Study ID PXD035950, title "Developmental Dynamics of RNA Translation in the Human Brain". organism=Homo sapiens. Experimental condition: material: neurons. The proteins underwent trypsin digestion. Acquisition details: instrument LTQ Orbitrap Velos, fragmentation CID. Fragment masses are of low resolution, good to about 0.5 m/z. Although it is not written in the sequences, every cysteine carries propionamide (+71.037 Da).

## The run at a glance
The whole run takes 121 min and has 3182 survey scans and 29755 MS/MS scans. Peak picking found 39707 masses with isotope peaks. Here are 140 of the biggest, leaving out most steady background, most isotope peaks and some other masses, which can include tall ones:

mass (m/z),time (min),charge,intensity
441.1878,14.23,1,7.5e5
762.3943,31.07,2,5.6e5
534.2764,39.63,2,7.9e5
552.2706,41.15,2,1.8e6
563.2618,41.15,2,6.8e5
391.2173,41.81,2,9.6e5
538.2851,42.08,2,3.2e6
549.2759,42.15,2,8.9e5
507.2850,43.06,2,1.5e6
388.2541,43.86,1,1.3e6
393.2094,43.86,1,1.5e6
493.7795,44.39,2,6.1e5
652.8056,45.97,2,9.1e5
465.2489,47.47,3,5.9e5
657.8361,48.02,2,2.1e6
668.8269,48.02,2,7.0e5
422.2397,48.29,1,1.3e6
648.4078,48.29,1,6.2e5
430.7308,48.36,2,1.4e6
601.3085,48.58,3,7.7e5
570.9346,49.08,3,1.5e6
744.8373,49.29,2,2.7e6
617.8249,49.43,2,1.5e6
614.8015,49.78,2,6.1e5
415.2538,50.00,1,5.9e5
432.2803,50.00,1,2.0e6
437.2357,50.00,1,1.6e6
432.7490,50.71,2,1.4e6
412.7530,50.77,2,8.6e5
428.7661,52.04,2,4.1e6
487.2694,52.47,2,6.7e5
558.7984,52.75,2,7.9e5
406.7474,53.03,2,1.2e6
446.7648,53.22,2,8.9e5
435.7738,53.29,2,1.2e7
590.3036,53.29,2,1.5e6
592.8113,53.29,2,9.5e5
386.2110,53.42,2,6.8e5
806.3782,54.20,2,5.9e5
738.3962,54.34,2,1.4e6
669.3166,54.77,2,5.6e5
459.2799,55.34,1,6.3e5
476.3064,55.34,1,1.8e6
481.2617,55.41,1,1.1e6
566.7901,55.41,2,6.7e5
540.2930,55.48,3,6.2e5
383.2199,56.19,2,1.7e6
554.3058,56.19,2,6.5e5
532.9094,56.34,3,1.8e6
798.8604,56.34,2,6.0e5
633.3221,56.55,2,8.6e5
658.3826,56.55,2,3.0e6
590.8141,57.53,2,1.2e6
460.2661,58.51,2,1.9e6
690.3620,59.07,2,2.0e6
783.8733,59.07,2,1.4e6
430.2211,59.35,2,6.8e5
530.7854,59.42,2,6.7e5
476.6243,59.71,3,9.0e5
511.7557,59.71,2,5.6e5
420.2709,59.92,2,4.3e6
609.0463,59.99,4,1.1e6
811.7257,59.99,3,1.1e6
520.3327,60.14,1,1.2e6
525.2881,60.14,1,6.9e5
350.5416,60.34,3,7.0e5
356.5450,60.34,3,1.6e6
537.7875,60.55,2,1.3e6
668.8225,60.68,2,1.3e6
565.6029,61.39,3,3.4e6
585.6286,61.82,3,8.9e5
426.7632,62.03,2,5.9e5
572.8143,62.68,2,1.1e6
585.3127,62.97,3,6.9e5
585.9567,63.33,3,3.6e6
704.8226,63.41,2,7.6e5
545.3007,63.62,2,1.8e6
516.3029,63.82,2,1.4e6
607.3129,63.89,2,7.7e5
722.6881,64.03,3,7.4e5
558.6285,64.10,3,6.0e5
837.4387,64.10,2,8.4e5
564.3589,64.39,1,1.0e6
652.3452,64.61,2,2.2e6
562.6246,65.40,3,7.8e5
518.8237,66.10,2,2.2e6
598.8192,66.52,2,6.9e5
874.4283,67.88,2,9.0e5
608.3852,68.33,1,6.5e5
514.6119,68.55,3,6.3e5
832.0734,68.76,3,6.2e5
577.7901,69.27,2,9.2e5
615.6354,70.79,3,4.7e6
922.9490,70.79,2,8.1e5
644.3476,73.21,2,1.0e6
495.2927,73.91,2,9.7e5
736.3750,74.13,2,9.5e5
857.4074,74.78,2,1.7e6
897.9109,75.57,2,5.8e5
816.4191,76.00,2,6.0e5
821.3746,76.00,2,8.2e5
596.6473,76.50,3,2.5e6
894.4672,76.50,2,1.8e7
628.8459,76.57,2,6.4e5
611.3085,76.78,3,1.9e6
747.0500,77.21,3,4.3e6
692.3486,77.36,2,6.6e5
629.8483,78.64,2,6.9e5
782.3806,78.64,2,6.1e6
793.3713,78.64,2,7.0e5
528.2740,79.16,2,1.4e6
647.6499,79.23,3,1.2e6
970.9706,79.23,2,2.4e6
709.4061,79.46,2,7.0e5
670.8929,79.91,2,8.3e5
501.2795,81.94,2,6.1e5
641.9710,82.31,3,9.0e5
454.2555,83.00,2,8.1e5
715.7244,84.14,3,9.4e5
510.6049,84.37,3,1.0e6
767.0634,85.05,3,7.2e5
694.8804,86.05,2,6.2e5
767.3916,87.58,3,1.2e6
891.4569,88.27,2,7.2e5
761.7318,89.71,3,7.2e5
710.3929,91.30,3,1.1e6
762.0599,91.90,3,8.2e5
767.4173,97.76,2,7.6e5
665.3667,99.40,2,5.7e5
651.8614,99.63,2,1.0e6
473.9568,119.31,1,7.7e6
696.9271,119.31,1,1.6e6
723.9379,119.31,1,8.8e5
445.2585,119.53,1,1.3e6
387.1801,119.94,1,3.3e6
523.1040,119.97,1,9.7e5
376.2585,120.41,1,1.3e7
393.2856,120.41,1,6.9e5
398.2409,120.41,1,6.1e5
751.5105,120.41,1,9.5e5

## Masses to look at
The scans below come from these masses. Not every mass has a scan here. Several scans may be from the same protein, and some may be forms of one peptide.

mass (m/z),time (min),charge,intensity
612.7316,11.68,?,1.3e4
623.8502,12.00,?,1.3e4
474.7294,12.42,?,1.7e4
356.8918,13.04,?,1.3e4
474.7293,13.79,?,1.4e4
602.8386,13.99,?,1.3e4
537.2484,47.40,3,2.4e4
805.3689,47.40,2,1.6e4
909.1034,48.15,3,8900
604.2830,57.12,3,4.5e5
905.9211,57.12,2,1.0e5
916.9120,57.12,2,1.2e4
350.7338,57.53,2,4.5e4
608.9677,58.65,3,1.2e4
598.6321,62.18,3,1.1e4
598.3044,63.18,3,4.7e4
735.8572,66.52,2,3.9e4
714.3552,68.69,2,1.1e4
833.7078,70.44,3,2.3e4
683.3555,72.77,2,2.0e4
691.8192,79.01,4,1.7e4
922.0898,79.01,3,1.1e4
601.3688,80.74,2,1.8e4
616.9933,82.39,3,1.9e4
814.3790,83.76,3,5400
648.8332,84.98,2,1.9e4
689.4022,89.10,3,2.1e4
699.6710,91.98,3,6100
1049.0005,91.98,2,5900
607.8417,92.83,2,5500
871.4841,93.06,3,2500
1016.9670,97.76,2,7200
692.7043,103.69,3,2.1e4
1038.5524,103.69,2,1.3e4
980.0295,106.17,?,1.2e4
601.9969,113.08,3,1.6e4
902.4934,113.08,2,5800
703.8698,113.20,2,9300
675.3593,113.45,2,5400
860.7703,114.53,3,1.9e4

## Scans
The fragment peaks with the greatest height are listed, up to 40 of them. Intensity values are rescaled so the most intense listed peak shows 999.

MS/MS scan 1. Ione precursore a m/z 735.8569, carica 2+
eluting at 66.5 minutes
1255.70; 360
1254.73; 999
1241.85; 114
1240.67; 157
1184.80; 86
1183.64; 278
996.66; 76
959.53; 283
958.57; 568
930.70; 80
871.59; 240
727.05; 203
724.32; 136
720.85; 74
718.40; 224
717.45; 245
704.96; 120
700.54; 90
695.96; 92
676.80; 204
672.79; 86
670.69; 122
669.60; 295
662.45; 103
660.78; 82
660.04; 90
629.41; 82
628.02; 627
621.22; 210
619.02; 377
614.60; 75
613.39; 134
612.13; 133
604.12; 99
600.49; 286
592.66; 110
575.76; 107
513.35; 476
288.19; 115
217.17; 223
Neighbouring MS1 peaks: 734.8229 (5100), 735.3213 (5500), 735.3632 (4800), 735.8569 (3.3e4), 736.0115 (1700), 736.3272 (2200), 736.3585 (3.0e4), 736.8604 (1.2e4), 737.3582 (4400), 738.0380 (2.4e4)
Candidate peptides:
1. CLAFHDISPQAPT - 99%
Source protein: Adenosine 5'-monophosphoramidase HINT1 (HINT1, P49773)
Identified fragments:
217.17: y2
513.35: y5
600.49: y6
871.59: b7
958.57: b8
1254.73: b11
628.02: b11²⁺
619.02: b11-H2O²⁺
930.70: a8
288.19: y3 or b2
592.66: y11²⁺ or b10²⁺
1183.64: y11 or b10
727.05: precursor-H2O²⁺
959.53: b8 iso1
1255.70: b11 iso1

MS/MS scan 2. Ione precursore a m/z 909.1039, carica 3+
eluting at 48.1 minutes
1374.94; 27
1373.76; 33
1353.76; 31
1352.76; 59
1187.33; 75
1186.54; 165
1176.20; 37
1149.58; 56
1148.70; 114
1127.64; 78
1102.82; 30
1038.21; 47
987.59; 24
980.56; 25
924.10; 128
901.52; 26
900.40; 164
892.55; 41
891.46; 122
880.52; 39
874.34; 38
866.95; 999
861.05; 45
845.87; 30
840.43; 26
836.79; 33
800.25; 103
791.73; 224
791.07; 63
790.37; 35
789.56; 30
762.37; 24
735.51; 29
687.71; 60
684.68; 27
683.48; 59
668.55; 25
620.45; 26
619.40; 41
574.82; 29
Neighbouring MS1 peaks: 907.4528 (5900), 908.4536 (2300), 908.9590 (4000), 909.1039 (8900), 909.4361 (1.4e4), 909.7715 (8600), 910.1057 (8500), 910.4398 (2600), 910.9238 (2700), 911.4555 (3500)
Candidate peptides: unidentified

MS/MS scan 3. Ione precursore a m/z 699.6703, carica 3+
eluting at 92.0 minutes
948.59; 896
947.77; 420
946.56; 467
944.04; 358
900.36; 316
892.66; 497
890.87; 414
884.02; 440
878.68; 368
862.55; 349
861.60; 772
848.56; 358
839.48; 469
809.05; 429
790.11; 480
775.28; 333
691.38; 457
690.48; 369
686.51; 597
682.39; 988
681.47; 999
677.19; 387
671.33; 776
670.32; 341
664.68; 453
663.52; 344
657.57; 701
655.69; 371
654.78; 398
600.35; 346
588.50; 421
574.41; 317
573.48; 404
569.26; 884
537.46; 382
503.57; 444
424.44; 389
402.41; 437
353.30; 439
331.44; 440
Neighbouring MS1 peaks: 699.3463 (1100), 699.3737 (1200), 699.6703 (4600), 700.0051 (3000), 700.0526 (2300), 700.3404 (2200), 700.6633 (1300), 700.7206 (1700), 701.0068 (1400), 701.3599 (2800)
Candidate peptides:
1. DSWNAGIM[Oxidation]TVM[Oxidation]SALSVAPSK - 90%
Source protein: MICOS complex subunit MIC13 (MICOS13, Q5XKP0)
Identified fragments:
331.44: y3
402.41: y4
588.50: y6
663.52: b12²⁺
848.56: b16²⁺
884.02: b17²⁺

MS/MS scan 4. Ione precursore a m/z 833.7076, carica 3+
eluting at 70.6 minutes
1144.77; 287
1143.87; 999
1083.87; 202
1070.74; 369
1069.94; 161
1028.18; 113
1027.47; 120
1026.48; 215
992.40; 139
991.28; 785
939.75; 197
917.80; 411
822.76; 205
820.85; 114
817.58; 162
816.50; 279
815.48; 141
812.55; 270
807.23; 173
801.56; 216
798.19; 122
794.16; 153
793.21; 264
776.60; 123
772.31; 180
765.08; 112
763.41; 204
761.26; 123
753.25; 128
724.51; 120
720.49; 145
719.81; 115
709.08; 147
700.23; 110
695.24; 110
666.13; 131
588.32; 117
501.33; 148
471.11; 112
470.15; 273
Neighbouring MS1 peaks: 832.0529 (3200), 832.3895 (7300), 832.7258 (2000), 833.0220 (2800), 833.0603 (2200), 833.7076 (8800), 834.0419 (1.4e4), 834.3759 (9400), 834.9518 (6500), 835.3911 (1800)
Candidate peptides:
1. NVM[Oxidation]SAFGLTDDQVSGPPSAPAEDR + a sodium ion in place of a proton (+21.982 Da) (site open) - 40%
Source protein: Protein TFG (TFG, Q92734), if the peptide is right
Identified fragments:
917.80: y18²⁺
991.28: y19²⁺
1026.48: y20²⁺
1069.94: y21²⁺
1143.87: y22²⁺
666.13: b6
709.08: b13²⁺

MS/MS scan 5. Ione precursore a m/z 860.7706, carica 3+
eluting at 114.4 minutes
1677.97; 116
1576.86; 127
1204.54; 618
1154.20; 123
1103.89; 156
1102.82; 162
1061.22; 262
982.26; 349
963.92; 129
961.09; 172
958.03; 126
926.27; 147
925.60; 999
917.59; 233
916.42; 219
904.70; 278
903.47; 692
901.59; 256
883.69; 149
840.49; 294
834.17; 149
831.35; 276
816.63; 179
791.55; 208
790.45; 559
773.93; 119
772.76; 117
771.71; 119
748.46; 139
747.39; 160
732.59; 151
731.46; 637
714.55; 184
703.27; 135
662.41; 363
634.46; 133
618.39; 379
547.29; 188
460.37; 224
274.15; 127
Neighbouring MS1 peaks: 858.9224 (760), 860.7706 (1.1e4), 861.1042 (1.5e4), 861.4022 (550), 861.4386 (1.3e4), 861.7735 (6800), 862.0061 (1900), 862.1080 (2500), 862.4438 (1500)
Candidate peptides:
1. NDFQLIGIQDGYLSLLQDSGEVR - 99%
Source protein: Eukaryotic translation initiation factor 5A-1 (EIF5A, P63241)
Identified fragments:
460.37: y4
547.29: y5
662.41: y6
790.45: y7
903.47: y8
840.49: y15²⁺
925.60: y17²⁺
982.26: y18²⁺
1102.82: y20²⁺
618.39: b5
731.46: b6
901.59: b8
1677.97: b15
1061.22: b19²⁺
1154.20: b21²⁺
773.93: b14-H2O²⁺
274.15: y2 or y5²⁺
732.59: b6 iso1
791.55: y7 iso1

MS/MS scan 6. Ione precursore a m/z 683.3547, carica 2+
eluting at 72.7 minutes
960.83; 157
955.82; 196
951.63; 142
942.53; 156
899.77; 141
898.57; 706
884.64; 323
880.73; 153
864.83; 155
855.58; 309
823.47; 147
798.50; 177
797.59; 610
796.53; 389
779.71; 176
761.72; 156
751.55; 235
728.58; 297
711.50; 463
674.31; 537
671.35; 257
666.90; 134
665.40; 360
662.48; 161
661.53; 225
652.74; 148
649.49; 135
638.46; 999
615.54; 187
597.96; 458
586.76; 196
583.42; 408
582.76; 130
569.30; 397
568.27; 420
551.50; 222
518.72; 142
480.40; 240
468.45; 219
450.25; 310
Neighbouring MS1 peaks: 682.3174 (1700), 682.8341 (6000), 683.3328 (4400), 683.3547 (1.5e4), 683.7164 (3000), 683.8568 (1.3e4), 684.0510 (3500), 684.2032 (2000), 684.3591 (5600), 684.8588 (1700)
Candidate peptides:
1. VNNSSLIGLGYTQ - 95%
Source protein: Non-selective voltage-gated ion channel VDAC1 (VDAC1, P21796)
Identified fragments:
468.45: y4
638.46: y6
751.55: y7
864.83: y8
951.63: y9
615.54: b6
728.58: b7
898.57: b9
955.82: b10
880.73: b9-H2O
674.31: precursor-H2O²⁺
899.77: b9 iso1

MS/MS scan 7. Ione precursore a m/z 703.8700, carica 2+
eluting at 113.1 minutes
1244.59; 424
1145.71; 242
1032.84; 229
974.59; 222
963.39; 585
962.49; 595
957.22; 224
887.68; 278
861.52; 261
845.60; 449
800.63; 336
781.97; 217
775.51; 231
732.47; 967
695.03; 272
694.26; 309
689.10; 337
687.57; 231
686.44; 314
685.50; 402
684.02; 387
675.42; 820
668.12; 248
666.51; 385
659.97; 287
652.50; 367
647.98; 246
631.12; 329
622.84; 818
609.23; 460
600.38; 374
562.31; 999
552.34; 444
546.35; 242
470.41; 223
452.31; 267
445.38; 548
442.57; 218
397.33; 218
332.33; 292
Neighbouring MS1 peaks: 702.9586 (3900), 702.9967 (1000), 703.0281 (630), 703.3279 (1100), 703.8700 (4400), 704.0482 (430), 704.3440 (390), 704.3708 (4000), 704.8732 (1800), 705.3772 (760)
Candidate peptides:
1. FALITWIGENVSG - 98%
Source protein: Coactosin-like protein (COTL1, Q14019)
Identified fragments:
562.31: y6
675.42: y7
861.52: y8
962.49: y9
332.33: b3
445.38: b4
546.35: b5
732.47: b6
845.60: b7
1145.71: b10
1244.59: b11

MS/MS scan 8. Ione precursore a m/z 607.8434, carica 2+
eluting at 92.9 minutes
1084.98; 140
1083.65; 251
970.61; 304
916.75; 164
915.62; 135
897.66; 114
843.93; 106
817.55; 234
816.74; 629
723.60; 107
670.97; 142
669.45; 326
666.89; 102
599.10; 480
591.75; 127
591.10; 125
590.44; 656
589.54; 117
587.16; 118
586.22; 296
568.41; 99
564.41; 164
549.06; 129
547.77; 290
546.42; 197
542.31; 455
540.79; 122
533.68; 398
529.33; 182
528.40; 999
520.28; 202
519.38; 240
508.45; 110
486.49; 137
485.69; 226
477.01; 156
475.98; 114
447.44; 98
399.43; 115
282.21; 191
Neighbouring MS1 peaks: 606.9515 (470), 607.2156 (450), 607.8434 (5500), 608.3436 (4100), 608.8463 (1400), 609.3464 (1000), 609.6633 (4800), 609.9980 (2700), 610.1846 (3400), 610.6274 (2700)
Candidate peptides:
1. LSVVFGEHTLL - 99%
Source protein: Ragulator complex protein LAMTOR4 (LAMTOR4, Q0VGL1)
Identified fragments:
669.45: y6
816.74: y7
915.62: y8
399.43: b4
546.42: b5
970.61: b9
1083.65: b10
282.21: b3-H2O
528.40: b5-H2O
542.31: b10²⁺ or y10-H2O²⁺
599.10: precursor-H2O²⁺
529.33: b5-H2O iso1
817.55: y7 iso1

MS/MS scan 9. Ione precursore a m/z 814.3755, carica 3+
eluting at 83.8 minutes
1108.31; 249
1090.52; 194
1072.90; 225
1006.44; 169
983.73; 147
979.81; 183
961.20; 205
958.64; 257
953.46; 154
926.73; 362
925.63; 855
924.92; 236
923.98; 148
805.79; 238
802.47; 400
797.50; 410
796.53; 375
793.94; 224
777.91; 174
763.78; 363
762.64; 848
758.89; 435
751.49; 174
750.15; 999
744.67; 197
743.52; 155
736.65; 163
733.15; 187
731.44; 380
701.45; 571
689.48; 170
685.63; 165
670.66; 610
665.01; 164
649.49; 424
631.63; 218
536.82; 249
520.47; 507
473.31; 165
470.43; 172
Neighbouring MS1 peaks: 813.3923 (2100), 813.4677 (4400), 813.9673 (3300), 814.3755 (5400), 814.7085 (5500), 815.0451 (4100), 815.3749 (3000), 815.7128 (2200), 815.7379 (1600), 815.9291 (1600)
Candidate peptides:
1. EQW[Dioxidation]TKYEEENFYLEPYLK - 35%
Source protein: Cytochrome b-c1 complex subunit 7 (UQCRB, P14927), if the peptide is right
Identified fragments:
520.47: y4
649.49: y5
762.64: y6
925.63: y7
983.73: y15²⁺
685.63: b10²⁺
758.89: b11²⁺
750.15: b11-H2O²⁺
763.78: y6 iso1
926.73: y7 iso1

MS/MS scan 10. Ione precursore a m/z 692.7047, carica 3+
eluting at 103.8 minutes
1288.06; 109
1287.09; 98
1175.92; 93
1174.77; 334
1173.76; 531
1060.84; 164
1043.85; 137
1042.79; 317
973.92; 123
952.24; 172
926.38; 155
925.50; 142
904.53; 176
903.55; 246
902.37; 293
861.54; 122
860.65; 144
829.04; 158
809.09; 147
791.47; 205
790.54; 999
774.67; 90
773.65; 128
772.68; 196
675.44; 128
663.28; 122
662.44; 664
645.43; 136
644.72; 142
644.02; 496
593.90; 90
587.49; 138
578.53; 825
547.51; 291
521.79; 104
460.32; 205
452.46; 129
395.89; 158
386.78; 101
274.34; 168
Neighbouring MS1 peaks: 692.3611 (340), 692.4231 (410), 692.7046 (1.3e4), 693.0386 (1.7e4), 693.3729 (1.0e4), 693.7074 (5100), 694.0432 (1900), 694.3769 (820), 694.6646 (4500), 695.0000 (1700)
Relative to scan 5, this peptide measures about 504.20 Da lighter. Recurring here: that scan's y4, y5, y6, y7, y8 and y17²⁺. Moved by the same mass, divided by the ion's charge: scan 5's b15 to 1173.76 (b11 here), b19²⁺ to 809.09 (b15²⁺ here), b21²⁺ to 902.37 (b17²⁺ here).
Candidate peptides:
1. LIGIQDGYLSLLQDSGEVR - 99%
Source protein: Eukaryotic translation initiation factor 5A-1 (EIF5A, P63241)
Identified fragments:
274.34: y2
460.32: y4
547.51: y5
662.44: y6
790.54: y7
395.89: y7²⁺
903.55: y8
452.46: y8²⁺
925.50: y17²⁺
860.65: b8
1060.84: b10
1173.76: b11
587.49: b11²⁺
644.02: b12²⁺
809.09: b15²⁺
902.37: b17²⁺
645.43: y6-NH3
578.53: b11-H2O²⁺
663.28: y6 iso1
791.47: y7 iso1
904.53: y8 iso1
1174.77: b11 iso1

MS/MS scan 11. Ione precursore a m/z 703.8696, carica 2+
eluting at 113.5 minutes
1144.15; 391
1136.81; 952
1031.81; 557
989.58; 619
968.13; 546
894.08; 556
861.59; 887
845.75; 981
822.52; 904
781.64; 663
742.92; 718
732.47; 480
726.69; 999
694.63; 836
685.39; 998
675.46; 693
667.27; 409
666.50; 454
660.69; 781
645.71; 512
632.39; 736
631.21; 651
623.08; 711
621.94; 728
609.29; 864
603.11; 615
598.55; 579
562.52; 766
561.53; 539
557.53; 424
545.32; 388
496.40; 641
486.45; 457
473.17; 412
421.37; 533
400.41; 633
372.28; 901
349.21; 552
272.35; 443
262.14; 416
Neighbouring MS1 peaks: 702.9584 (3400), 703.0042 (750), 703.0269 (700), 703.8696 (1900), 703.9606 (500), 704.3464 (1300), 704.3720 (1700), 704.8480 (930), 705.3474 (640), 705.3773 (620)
The same precursor as scan 7 and at about the same time. The peaks in common include that scan's b7, y6, y7 and y8.
Candidate peptides:
1. FALITWIGENVSG - 65%
Source protein: Coactosin-like protein (COTL1, Q14019), if the peptide is right
Identified fragments:
562.52: y6
675.46: y7
861.59: y8
845.75: b7
1031.81: b9

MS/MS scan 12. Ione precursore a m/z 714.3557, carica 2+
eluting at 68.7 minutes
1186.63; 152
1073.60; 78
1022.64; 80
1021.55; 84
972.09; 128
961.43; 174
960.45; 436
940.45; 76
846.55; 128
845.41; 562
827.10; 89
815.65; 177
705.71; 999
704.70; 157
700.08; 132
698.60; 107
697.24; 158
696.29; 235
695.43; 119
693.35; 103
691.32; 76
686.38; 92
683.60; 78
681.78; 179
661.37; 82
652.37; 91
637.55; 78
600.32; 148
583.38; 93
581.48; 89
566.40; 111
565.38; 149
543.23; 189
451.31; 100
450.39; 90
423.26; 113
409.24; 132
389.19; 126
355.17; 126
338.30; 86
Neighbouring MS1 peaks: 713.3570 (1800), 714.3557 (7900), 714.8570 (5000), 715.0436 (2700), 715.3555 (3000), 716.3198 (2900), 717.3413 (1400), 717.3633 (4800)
Candidate peptides:
1. QLLIDPEDDVRD - 90%
Source protein: Cadherin-2 (CDH2, P19022) (or a close relative)
Identified fragments:
389.19: y3
845.41: y7
423.26: y7²⁺
960.45: y8
1073.60: y9
1186.63: y10
355.17: b3
583.38: b5
338.30: b3-NH3
450.39: b4-H2O
451.31: b4-NH3
565.38: b5-H2O
1021.55: b9-H2O
705.71: precursor-H2O²⁺
846.55: y7 iso1
961.43: y8 iso1

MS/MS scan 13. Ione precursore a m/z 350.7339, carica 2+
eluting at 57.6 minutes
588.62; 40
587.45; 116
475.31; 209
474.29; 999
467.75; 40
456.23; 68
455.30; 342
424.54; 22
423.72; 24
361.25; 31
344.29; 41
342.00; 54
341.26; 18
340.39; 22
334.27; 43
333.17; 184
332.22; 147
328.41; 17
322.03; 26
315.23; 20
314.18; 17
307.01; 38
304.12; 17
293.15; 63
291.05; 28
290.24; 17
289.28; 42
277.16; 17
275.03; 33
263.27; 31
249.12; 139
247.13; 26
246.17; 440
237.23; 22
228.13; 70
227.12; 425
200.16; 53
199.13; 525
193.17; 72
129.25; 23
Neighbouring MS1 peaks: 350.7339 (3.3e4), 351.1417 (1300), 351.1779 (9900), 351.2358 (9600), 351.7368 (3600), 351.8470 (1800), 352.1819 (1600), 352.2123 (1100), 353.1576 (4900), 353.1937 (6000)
Candidate peptides:
1. LLIVGSV - 40%
2. ILLVGSV - 40%
Leucine and isoleucine cannot be told apart here.
Source protein: Choline transporter-like protein 2 (SLC44A2, Q8IWA5) (or a close relative), if the peptide is right
Identified fragments for the first candidate:
361.25: y4
474.29: y5
587.45: y6
227.12: b2
340.39: b3
199.13: a2
475.31: y5 iso1
588.62: y6 iso1

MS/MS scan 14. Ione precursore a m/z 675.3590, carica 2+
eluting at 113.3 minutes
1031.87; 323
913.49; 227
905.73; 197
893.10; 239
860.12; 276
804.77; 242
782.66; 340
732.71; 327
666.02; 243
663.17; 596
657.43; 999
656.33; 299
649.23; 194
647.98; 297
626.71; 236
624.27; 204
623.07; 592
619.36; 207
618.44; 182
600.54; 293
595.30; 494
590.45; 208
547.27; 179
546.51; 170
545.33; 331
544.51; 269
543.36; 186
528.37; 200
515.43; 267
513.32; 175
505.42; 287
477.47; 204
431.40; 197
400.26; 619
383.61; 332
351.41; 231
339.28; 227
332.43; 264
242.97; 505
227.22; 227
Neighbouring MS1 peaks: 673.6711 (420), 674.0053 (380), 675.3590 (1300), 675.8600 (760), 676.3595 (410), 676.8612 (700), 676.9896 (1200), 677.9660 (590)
Against scan 7, this peptide measures about 57.02 Da lighter. Recurring here: that scan's b3 and b6. Moved by the same mass: that scan's y6 to 505.42 (y5 here), y7 to 618.44 (y6 here), y8 to 804.77 (y7 here), y9 to 905.73 (y8 here).
Candidate peptides:
1. FALITWIGENVS - 99%
Source protein: Coactosin-like protein (COTL1, Q14019)
Identified fragments:
505.42: y5
618.44: y6
804.77: y7
905.73: y8
332.43: b3
732.71: b6
1031.87: b9
431.40: y4-NH3
600.54: y6-H2O

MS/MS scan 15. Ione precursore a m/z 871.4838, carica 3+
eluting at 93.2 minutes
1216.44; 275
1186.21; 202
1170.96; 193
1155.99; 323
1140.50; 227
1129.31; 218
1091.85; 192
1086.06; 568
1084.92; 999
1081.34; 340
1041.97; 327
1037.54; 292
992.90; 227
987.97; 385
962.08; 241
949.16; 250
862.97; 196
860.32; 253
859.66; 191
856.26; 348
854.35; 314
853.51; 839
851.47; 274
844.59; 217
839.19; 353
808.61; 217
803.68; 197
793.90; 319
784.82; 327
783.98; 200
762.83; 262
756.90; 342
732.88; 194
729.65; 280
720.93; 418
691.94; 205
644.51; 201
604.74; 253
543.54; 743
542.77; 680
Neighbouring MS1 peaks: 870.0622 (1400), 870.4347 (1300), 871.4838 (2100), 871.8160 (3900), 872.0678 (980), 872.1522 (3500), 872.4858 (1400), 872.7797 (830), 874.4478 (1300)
Candidate peptides:
1. AYSPQGLKPVVSTEAPPIIFATPTK - 35%
Source protein: Cytochrome c oxidase subunit 7A2-like, mitochondrial (COX7A2L, O14548), if the peptide is right
Identified fragments:
987.97: y9
1084.92: y10
1155.99: y11
793.90: y23³⁺
604.74: b6
1041.97: b10
729.65: b14²⁺
1086.06: y10 iso1

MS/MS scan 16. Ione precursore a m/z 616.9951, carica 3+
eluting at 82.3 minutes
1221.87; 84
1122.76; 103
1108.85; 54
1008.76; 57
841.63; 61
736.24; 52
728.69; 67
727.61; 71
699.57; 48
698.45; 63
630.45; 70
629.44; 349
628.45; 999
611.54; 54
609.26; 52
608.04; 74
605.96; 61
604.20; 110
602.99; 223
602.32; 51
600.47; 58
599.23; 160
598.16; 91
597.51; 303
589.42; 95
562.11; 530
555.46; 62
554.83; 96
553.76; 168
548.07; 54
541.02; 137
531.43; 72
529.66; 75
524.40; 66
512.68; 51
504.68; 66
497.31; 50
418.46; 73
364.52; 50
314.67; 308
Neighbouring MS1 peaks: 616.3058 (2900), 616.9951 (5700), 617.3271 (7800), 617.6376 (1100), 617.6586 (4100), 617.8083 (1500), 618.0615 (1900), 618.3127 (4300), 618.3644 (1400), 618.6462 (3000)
Candidate peptides:
1. VRDVLDFYNVPIQDR - 55%
Source protein: Large ribosomal subunit protein mL50 (MRPL50, Q8N5N7), if the peptide is right
Identified fragments:
418.46: y3
531.43: y4
628.45: y5
314.67: y5²⁺
727.61: y6
364.52: y6²⁺
841.63: y7
698.45: b6
1008.76: b8
1122.76: b9
562.11: b9²⁺
1221.87: b10
553.76: b9-NH3²⁺
629.44: y5 iso1

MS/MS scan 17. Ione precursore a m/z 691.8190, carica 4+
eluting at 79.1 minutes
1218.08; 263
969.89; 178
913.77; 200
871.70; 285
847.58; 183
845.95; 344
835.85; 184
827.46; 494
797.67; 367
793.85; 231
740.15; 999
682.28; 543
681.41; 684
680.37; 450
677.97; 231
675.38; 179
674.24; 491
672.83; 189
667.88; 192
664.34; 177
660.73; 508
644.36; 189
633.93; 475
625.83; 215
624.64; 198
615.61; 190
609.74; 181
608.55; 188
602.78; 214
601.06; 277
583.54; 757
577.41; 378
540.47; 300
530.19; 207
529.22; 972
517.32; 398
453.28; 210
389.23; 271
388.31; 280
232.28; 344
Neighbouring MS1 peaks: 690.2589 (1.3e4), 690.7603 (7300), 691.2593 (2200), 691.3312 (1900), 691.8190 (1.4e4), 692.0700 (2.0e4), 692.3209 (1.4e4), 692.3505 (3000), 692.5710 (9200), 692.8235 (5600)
Candidate peptides:
1. HAHLTDTEIM[Oxidation]TLVDETNM[Oxidation]YEGVGR - 99%
Source protein: Prefoldin subunit 1 (PFDN1, O60925)
Identified fragments:
232.28: y2
388.31: y4
517.32: y5
680.37: y6
827.46: y7
453.28: b8²⁺
583.54: b10²⁺
633.93: b11²⁺
740.15: b13²⁺
797.67: b14²⁺
969.89: b17²⁺
681.41: b12-H2O²⁺

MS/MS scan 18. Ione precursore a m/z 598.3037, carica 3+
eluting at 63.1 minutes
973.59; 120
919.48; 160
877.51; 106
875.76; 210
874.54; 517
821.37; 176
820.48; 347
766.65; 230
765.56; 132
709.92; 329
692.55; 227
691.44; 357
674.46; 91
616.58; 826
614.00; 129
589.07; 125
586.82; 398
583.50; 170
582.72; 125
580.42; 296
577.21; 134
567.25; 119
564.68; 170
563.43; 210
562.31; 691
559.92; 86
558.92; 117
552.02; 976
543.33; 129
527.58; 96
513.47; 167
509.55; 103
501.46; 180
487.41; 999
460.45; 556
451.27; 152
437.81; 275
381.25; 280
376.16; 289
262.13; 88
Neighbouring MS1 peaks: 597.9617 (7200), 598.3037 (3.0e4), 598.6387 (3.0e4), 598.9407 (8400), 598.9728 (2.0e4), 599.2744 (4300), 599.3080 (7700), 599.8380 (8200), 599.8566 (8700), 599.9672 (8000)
Candidate peptides:
1. RPPESPPIVEEWNSR - 99%
Source protein: RNA guanine-N7 methyltransferase activating subunit (RAMAC, Q9BTL3) (or a close relative)
Identified fragments:
262.13: y2
376.16: y3
562.31: y4
691.44: y5
820.48: y6
919.48: y7
460.45: y7²⁺
614.00: y10²⁺
567.25: b5
381.25: b7²⁺
874.54: b8
437.81: b8²⁺
973.59: b9
487.41: b9²⁺
552.02: b10²⁺
616.58: b11²⁺
766.65: b13²⁺
451.27: y7-H2O²⁺
563.43: y4 iso1
821.37: y6 iso1

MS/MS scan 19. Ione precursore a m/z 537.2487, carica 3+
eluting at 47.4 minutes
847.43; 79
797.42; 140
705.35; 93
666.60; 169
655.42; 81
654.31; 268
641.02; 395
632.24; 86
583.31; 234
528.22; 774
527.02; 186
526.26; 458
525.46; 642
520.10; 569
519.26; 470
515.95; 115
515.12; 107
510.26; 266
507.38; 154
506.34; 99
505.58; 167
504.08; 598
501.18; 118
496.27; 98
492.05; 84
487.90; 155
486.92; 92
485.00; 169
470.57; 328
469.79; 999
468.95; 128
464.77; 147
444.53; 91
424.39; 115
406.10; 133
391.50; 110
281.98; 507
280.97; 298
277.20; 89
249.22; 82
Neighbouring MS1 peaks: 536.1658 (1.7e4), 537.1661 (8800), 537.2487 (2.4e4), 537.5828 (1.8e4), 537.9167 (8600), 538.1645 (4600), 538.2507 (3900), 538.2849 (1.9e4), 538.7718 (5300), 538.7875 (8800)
Candidate peptides:
1. EAEDNIREM[Oxidation]LM[Oxidation]AR - 99%
Source protein: Prefoldin subunit 1 (PFDN1, O60925)
Identified fragments:
469.79: y7²⁺
583.31: y9²⁺
641.02: y10²⁺
705.35: y11²⁺
654.31: b6-H2O
655.42: b6-H2O iso1

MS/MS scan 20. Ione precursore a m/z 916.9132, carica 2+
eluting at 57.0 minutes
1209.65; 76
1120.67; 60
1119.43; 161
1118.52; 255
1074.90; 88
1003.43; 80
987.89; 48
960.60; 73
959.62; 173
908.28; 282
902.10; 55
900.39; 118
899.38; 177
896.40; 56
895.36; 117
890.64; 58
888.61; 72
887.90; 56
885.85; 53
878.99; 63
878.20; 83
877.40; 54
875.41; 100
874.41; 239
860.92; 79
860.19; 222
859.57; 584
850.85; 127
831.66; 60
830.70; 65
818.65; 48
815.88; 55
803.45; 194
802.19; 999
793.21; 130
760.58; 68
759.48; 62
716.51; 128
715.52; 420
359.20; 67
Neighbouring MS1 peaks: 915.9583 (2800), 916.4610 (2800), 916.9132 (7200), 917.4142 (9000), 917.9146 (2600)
Candidate peptides: no confident match

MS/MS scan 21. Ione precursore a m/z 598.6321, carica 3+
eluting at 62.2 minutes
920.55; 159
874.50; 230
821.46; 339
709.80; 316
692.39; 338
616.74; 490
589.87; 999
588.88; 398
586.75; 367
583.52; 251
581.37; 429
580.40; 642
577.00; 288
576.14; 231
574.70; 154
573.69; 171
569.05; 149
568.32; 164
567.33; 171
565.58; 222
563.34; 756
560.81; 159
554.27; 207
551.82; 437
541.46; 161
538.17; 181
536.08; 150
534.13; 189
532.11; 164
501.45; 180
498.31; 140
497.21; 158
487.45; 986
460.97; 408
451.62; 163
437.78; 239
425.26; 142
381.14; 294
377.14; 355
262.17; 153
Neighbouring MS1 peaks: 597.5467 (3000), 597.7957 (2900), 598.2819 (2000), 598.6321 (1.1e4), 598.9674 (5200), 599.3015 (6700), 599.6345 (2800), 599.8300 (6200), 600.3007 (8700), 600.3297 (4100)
Relative to scan 18, the neutral mass is about 0.99 Da heavier. The peaks in common include scan 18's b5, b7²⁺, b8, b8²⁺, b9²⁺, b10²⁺, b11²⁺ and y2.
Candidate peptides:
1. RPPESPPIVEEWN[Deamidated]SR - 98%
Source protein: RNA guanine-N7 methyltransferase activating subunit (RAMAC, Q9BTL3) (or a close relative)
Identified fragments:
262.17: y2
377.14: y3
563.34: y4
692.39: y5
821.46: y6
920.55: y7
460.97: y7²⁺
567.33: b5
381.14: b7²⁺
874.50: b8
437.78: b8²⁺
487.45: b9²⁺
551.82: b10²⁺
616.74: b11²⁺
709.80: b12²⁺

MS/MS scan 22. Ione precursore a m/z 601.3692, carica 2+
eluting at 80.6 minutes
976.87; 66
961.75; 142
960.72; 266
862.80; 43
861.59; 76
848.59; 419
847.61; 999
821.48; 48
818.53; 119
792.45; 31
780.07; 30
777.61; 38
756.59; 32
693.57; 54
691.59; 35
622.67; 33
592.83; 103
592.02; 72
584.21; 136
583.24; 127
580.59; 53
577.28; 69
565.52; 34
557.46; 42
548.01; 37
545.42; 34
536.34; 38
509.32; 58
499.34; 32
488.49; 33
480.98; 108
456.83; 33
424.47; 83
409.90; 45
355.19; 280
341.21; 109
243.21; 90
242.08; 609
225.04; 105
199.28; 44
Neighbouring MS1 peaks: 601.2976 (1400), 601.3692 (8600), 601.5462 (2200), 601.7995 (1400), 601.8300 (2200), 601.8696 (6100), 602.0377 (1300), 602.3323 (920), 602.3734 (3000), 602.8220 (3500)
Candidate peptides:
1. LQIPQLPAPPK - 99%
Source protein: MICOS complex subunit MIC13 (MICOS13, Q5XKP0)
Identified fragments:
341.21: y3
509.32: y5
847.61: y8
960.72: y9
480.98: y9²⁺
242.08: b2
355.19: b3
580.59: b5
693.57: b6
861.59: b8
225.04: b2-NH3
424.47: y8²⁺ or a4
848.59: y8 iso1
961.75: y9 iso1

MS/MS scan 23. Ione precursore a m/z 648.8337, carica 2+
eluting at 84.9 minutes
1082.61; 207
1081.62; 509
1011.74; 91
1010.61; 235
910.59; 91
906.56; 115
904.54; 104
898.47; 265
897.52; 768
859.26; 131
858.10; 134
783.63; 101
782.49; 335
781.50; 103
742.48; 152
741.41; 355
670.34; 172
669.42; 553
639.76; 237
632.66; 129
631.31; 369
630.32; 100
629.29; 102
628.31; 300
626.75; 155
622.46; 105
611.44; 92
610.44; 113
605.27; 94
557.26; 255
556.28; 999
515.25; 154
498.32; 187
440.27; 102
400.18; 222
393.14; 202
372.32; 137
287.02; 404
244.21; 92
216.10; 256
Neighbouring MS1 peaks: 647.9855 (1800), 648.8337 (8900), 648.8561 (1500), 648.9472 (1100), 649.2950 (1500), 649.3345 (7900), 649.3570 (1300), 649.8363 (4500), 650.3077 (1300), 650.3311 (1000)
Candidate peptides:
1. SQAIDLLYW[Dioxidation]R - 90%
Source protein: a variant or close relative of Reticulon-1 (RTN1, Q16799)
Identified fragments:
393.14: y2
556.28: y3
669.42: y4
782.49: y5
897.52: y6
1010.61: y7
1081.62: y8
605.27: y9²⁺
216.10: b2
287.02: b3
400.18: b4
515.25: b5
628.31: b6
741.41: b7
904.54: b8
498.32: b5-NH3
610.44: b6-H2O
372.32: a4
639.76: precursor-H2O²⁺
557.26: y3 iso1
629.29: b6 iso1
670.34: y4 iso1
742.48: b7 iso1
783.63: y5 iso1
898.47: y6 iso1
1011.74: y7 iso1
1082.61: y8 iso1

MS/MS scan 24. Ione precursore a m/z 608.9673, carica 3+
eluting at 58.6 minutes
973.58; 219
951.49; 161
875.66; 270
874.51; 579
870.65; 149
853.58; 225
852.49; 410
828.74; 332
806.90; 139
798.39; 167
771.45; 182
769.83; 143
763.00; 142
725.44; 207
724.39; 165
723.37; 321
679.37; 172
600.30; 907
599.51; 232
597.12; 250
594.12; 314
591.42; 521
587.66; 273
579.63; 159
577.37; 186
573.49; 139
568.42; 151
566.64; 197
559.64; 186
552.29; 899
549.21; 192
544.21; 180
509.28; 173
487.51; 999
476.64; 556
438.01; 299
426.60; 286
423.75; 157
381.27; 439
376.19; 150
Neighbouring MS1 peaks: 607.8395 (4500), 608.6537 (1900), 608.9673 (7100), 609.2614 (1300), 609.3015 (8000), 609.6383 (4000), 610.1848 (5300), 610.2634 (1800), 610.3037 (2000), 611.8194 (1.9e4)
Candidate peptides:
1. RPPESPPIVEEW[Dioxidation]NSR - 40%
Source protein: RNA guanine-N7 methyltransferase activating subunit (RAMAC, Q9BTL3) (or a close relative), if the peptide is right
Identified fragments:
376.19: y3
594.12: y4
723.37: y5
852.49: y6
951.49: y7
476.64: y7²⁺
381.27: b7²⁺
874.51: b8
438.01: b8²⁺
973.58: b9
487.51: b9²⁺
552.29: b10²⁺
725.44: b12²⁺
724.39: y5 iso1
853.58: y6 iso1
875.66: b8 iso1

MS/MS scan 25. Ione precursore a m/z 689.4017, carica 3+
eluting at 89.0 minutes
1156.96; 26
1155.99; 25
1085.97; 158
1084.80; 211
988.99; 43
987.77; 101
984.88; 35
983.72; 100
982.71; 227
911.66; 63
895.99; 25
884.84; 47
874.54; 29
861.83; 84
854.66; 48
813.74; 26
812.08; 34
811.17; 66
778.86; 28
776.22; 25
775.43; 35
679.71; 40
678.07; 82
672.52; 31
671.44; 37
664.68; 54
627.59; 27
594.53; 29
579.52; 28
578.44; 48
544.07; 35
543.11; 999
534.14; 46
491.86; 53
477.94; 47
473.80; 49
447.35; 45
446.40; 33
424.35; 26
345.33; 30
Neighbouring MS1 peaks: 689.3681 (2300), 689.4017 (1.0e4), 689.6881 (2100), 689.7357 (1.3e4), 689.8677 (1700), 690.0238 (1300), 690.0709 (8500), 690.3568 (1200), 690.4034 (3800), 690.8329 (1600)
Candidate peptides:
1. GLKPVVSTEAPPIIFATPTK - 90%
Source protein: Cytochrome c oxidase subunit 7A2-like, mitochondrial (COX7A2L, O14548)
Identified fragments:
345.33: y3
446.40: y4
987.77: y9
1084.80: y10
543.11: y10²⁺
578.44: y11²⁺
884.84: y17²⁺
594.53: b6
911.66: b9
982.71: b10
491.86: b10²⁺
811.17: b16²⁺
861.83: b17²⁺
983.72: b10 iso1
1085.97: y10 iso1

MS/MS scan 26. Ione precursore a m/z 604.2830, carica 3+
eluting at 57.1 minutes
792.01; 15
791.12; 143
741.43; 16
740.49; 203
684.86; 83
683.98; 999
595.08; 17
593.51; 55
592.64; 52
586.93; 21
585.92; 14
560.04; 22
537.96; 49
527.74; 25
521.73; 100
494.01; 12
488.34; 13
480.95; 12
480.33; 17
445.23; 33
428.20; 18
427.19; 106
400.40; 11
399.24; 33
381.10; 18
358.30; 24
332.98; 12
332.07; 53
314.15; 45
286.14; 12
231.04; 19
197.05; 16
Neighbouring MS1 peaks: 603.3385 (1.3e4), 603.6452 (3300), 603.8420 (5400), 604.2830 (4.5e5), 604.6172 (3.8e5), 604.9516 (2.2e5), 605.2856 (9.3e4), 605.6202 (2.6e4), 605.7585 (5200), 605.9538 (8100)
Candidate peptides:
1. DDTIYEDEDVKEAIR - 99%
Source protein: Cytochrome b-c1 complex subunit 7 (UQCRB, P14927)
Identified fragments:
358.30: y6²⁺
537.96: y9²⁺
683.98: y11²⁺
740.49: y12²⁺
791.12: y13²⁺
527.74: y13³⁺
332.07: b3
445.23: b4
593.51: y10-H2O²⁺
521.73: y13-H2O³⁺
314.15: b3-H2O

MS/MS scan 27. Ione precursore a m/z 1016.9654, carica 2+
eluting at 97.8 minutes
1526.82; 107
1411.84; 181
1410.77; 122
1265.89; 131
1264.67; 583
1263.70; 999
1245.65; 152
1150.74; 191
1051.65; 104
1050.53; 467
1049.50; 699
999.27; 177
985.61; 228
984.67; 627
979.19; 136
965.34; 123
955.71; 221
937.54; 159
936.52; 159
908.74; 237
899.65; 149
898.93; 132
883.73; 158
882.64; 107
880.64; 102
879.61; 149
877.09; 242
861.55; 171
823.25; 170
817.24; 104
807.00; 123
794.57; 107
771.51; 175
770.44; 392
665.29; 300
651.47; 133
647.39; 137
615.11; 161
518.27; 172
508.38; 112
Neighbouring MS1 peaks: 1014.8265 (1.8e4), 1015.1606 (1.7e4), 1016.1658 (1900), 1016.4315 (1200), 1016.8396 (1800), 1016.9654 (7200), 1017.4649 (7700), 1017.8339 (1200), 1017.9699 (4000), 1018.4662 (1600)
Candidate peptides:
1. YKDEDGDLITIFDSSDLS - 99%
Source protein: Protein TFG (TFG, Q92734)
Identified fragments:
508.38: y5
770.44: y7
883.73: y8
984.67: y9
651.47: b5
823.25: b7
936.52: b8
1049.50: b9
1150.74: b10
1263.70: b11
1410.77: b12
807.00: b14²⁺
518.27: b4-H2O
1245.65: b11-H2O
771.51: y7 iso1
985.61: y9 iso1
1050.53: b9 iso1
1264.67: b11 iso1

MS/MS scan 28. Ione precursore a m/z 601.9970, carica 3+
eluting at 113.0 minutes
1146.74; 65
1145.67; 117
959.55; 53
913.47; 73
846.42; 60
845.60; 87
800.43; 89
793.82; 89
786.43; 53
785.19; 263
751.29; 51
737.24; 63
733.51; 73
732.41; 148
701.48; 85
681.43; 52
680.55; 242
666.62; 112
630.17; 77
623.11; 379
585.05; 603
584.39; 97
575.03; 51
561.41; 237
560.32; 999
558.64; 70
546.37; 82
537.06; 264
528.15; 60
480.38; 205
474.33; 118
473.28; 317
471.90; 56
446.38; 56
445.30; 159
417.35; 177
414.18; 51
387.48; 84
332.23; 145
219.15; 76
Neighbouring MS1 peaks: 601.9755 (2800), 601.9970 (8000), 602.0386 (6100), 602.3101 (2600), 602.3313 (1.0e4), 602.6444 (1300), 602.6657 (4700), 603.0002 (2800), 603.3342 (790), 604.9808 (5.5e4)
Compared with scan 7, the neutral mass is about 397.24 Da heavier. Recurring here: scan 7's b3, b4, b5, b6, b7 and b10. Shifted by that mass: scan 7's y6 to 959.55 (y9 here).
Candidate peptides:
1. FALITWIGENVSGLQR - 99%
Source protein: Coactosin-like protein (COTL1, Q14019)
Identified fragments:
473.28: y4
560.32: y5
387.48: y7²⁺
959.55: y9
480.38: y9²⁺
537.06: y10²⁺
630.17: y11²⁺
680.55: y12²⁺
737.24: y13²⁺
793.82: y14²⁺
219.15: b2
332.23: b3
445.30: b4
546.37: b5
732.41: b6
845.60: b7
1145.67: b10
623.11: b11²⁺
666.62: b12²⁺
751.29: b14²⁺
417.35: a4
446.38: b4 iso1
474.33: y4 iso1
561.41: y5 iso1
733.51: b6 iso1
846.42: b7 iso1
1146.74: b10 iso1

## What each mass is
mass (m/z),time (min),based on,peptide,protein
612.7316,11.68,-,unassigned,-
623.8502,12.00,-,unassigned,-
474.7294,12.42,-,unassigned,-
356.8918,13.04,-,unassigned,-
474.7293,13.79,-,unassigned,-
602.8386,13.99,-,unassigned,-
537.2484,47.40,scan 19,EAEDNIREM[Oxidation]LM[Oxidation]AR,PFDN1
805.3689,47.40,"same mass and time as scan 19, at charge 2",EAEDNIREM[Oxidation]LM[Oxidation]AR,PFDN1
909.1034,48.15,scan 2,unassigned,-
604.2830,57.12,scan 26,DDTIYEDEDVKEAIR,UQCRB
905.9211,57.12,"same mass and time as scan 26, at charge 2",DDTIYEDEDVKEAIR,UQCRB
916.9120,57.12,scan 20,unassigned,-
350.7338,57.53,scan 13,LLIVGSV (only a guess),"SLC44A2 (or a close relative), if the peptide is right"
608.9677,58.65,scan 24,RPPESPPIVEEW[Dioxidation]NSR (only a guess),"RAMAC (or a close relative), if the peptide is right"
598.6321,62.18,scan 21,RPPESPPIVEEWN[Deamidated]SR,RAMAC (or a close relative)
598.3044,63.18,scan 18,RPPESPPIVEEWNSR,RAMAC (or a close relative)
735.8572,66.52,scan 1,CLAFHDISPQAPT,HINT1
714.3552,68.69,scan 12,QLLIDPEDDVRD,CDH2 (or a close relative)
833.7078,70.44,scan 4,"NVM[Oxidation]SAFGLTDDQVSGPPSAPAEDR, carrying a sodium ion in place of a proton (+21.982 Da) at an undetermined site (only a guess)","TFG, if the peptide is right"
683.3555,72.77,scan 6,VNNSSLIGLGYTQ,VDAC1
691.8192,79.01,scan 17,HAHLTDTEIM[Oxidation]TLVDETNM[Oxidation]YEGVGR,PFDN1
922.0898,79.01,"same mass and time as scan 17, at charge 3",HAHLTDTEIM[Oxidation]TLVDETNM[Oxidation]YEGVGR,PFDN1
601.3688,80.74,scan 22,LQIPQLPAPPK,MICOS13
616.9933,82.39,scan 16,VRDVLDFYNVPIQDR (uncertain),"MRPL50, if the peptide is right"
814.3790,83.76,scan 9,EQW[Dioxidation]TKYEEENFYLEPYLK (only a guess),"UQCRB, if the peptide is right"
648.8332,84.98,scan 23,SQAIDLLYW[Dioxidation]R,a variant or close relative of RTN1
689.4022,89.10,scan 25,GLKPVVSTEAPPIIFATPTK,COX7A2L
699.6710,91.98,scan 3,DSWNAGIM[Oxidation]TVM[Oxidation]SALSVAPSK,MICOS13
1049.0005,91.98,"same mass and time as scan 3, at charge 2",DSWNAGIM[Oxidation]TVM[Oxidation]SALSVAPSK,MICOS13
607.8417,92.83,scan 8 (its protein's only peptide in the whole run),LSVVFGEHTLL,LAMTOR4 (rests on one peptide)
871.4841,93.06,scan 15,AYSPQGLKPVVSTEAPPIIFATPTK (only a guess),"COX7A2L, if the peptide is right"
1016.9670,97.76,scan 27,YKDEDGDLITIFDSSDLS,TFG
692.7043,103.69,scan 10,LIGIQDGYLSLLQDSGEVR,EIF5A
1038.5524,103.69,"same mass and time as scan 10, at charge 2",LIGIQDGYLSLLQDSGEVR,EIF5A
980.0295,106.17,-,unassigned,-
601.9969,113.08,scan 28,FALITWIGENVSGLQR,COTL1
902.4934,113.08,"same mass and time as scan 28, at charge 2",FALITWIGENVSGLQR,COTL1
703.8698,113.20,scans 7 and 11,FALITWIGENVSG,COTL1
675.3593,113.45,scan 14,FALITWIGENVS,COTL1
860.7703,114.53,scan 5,NDFQLIGIQDGYLSLLQDSGEVR,EIF5A

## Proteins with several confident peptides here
- Scans 3 and 22: 2 peptides of MICOS complex subunit MIC13 (MICOS13, Q5XKP0). These scans cover residues 65-75 and 82-101 of its 118 residues.
- Scans 5 and 10: 2 peptides of Eukaryotic translation initiation factor 5A-1 (EIF5A, P63241). These scans cover residues 87-109 of its 154 residues.
- Scans 7, 14 and 28: 3 peptides of Coactosin-like protein (COTL1, Q14019). These scans cover residues 76-91 of its 142 residues. Scan 11 may belong here too.
- Scans 17 and 19: 2 peptides of Prefoldin subunit 1 (PFDN1, O60925). These scans cover residues 43-66 and 107-119 of its 122 residues.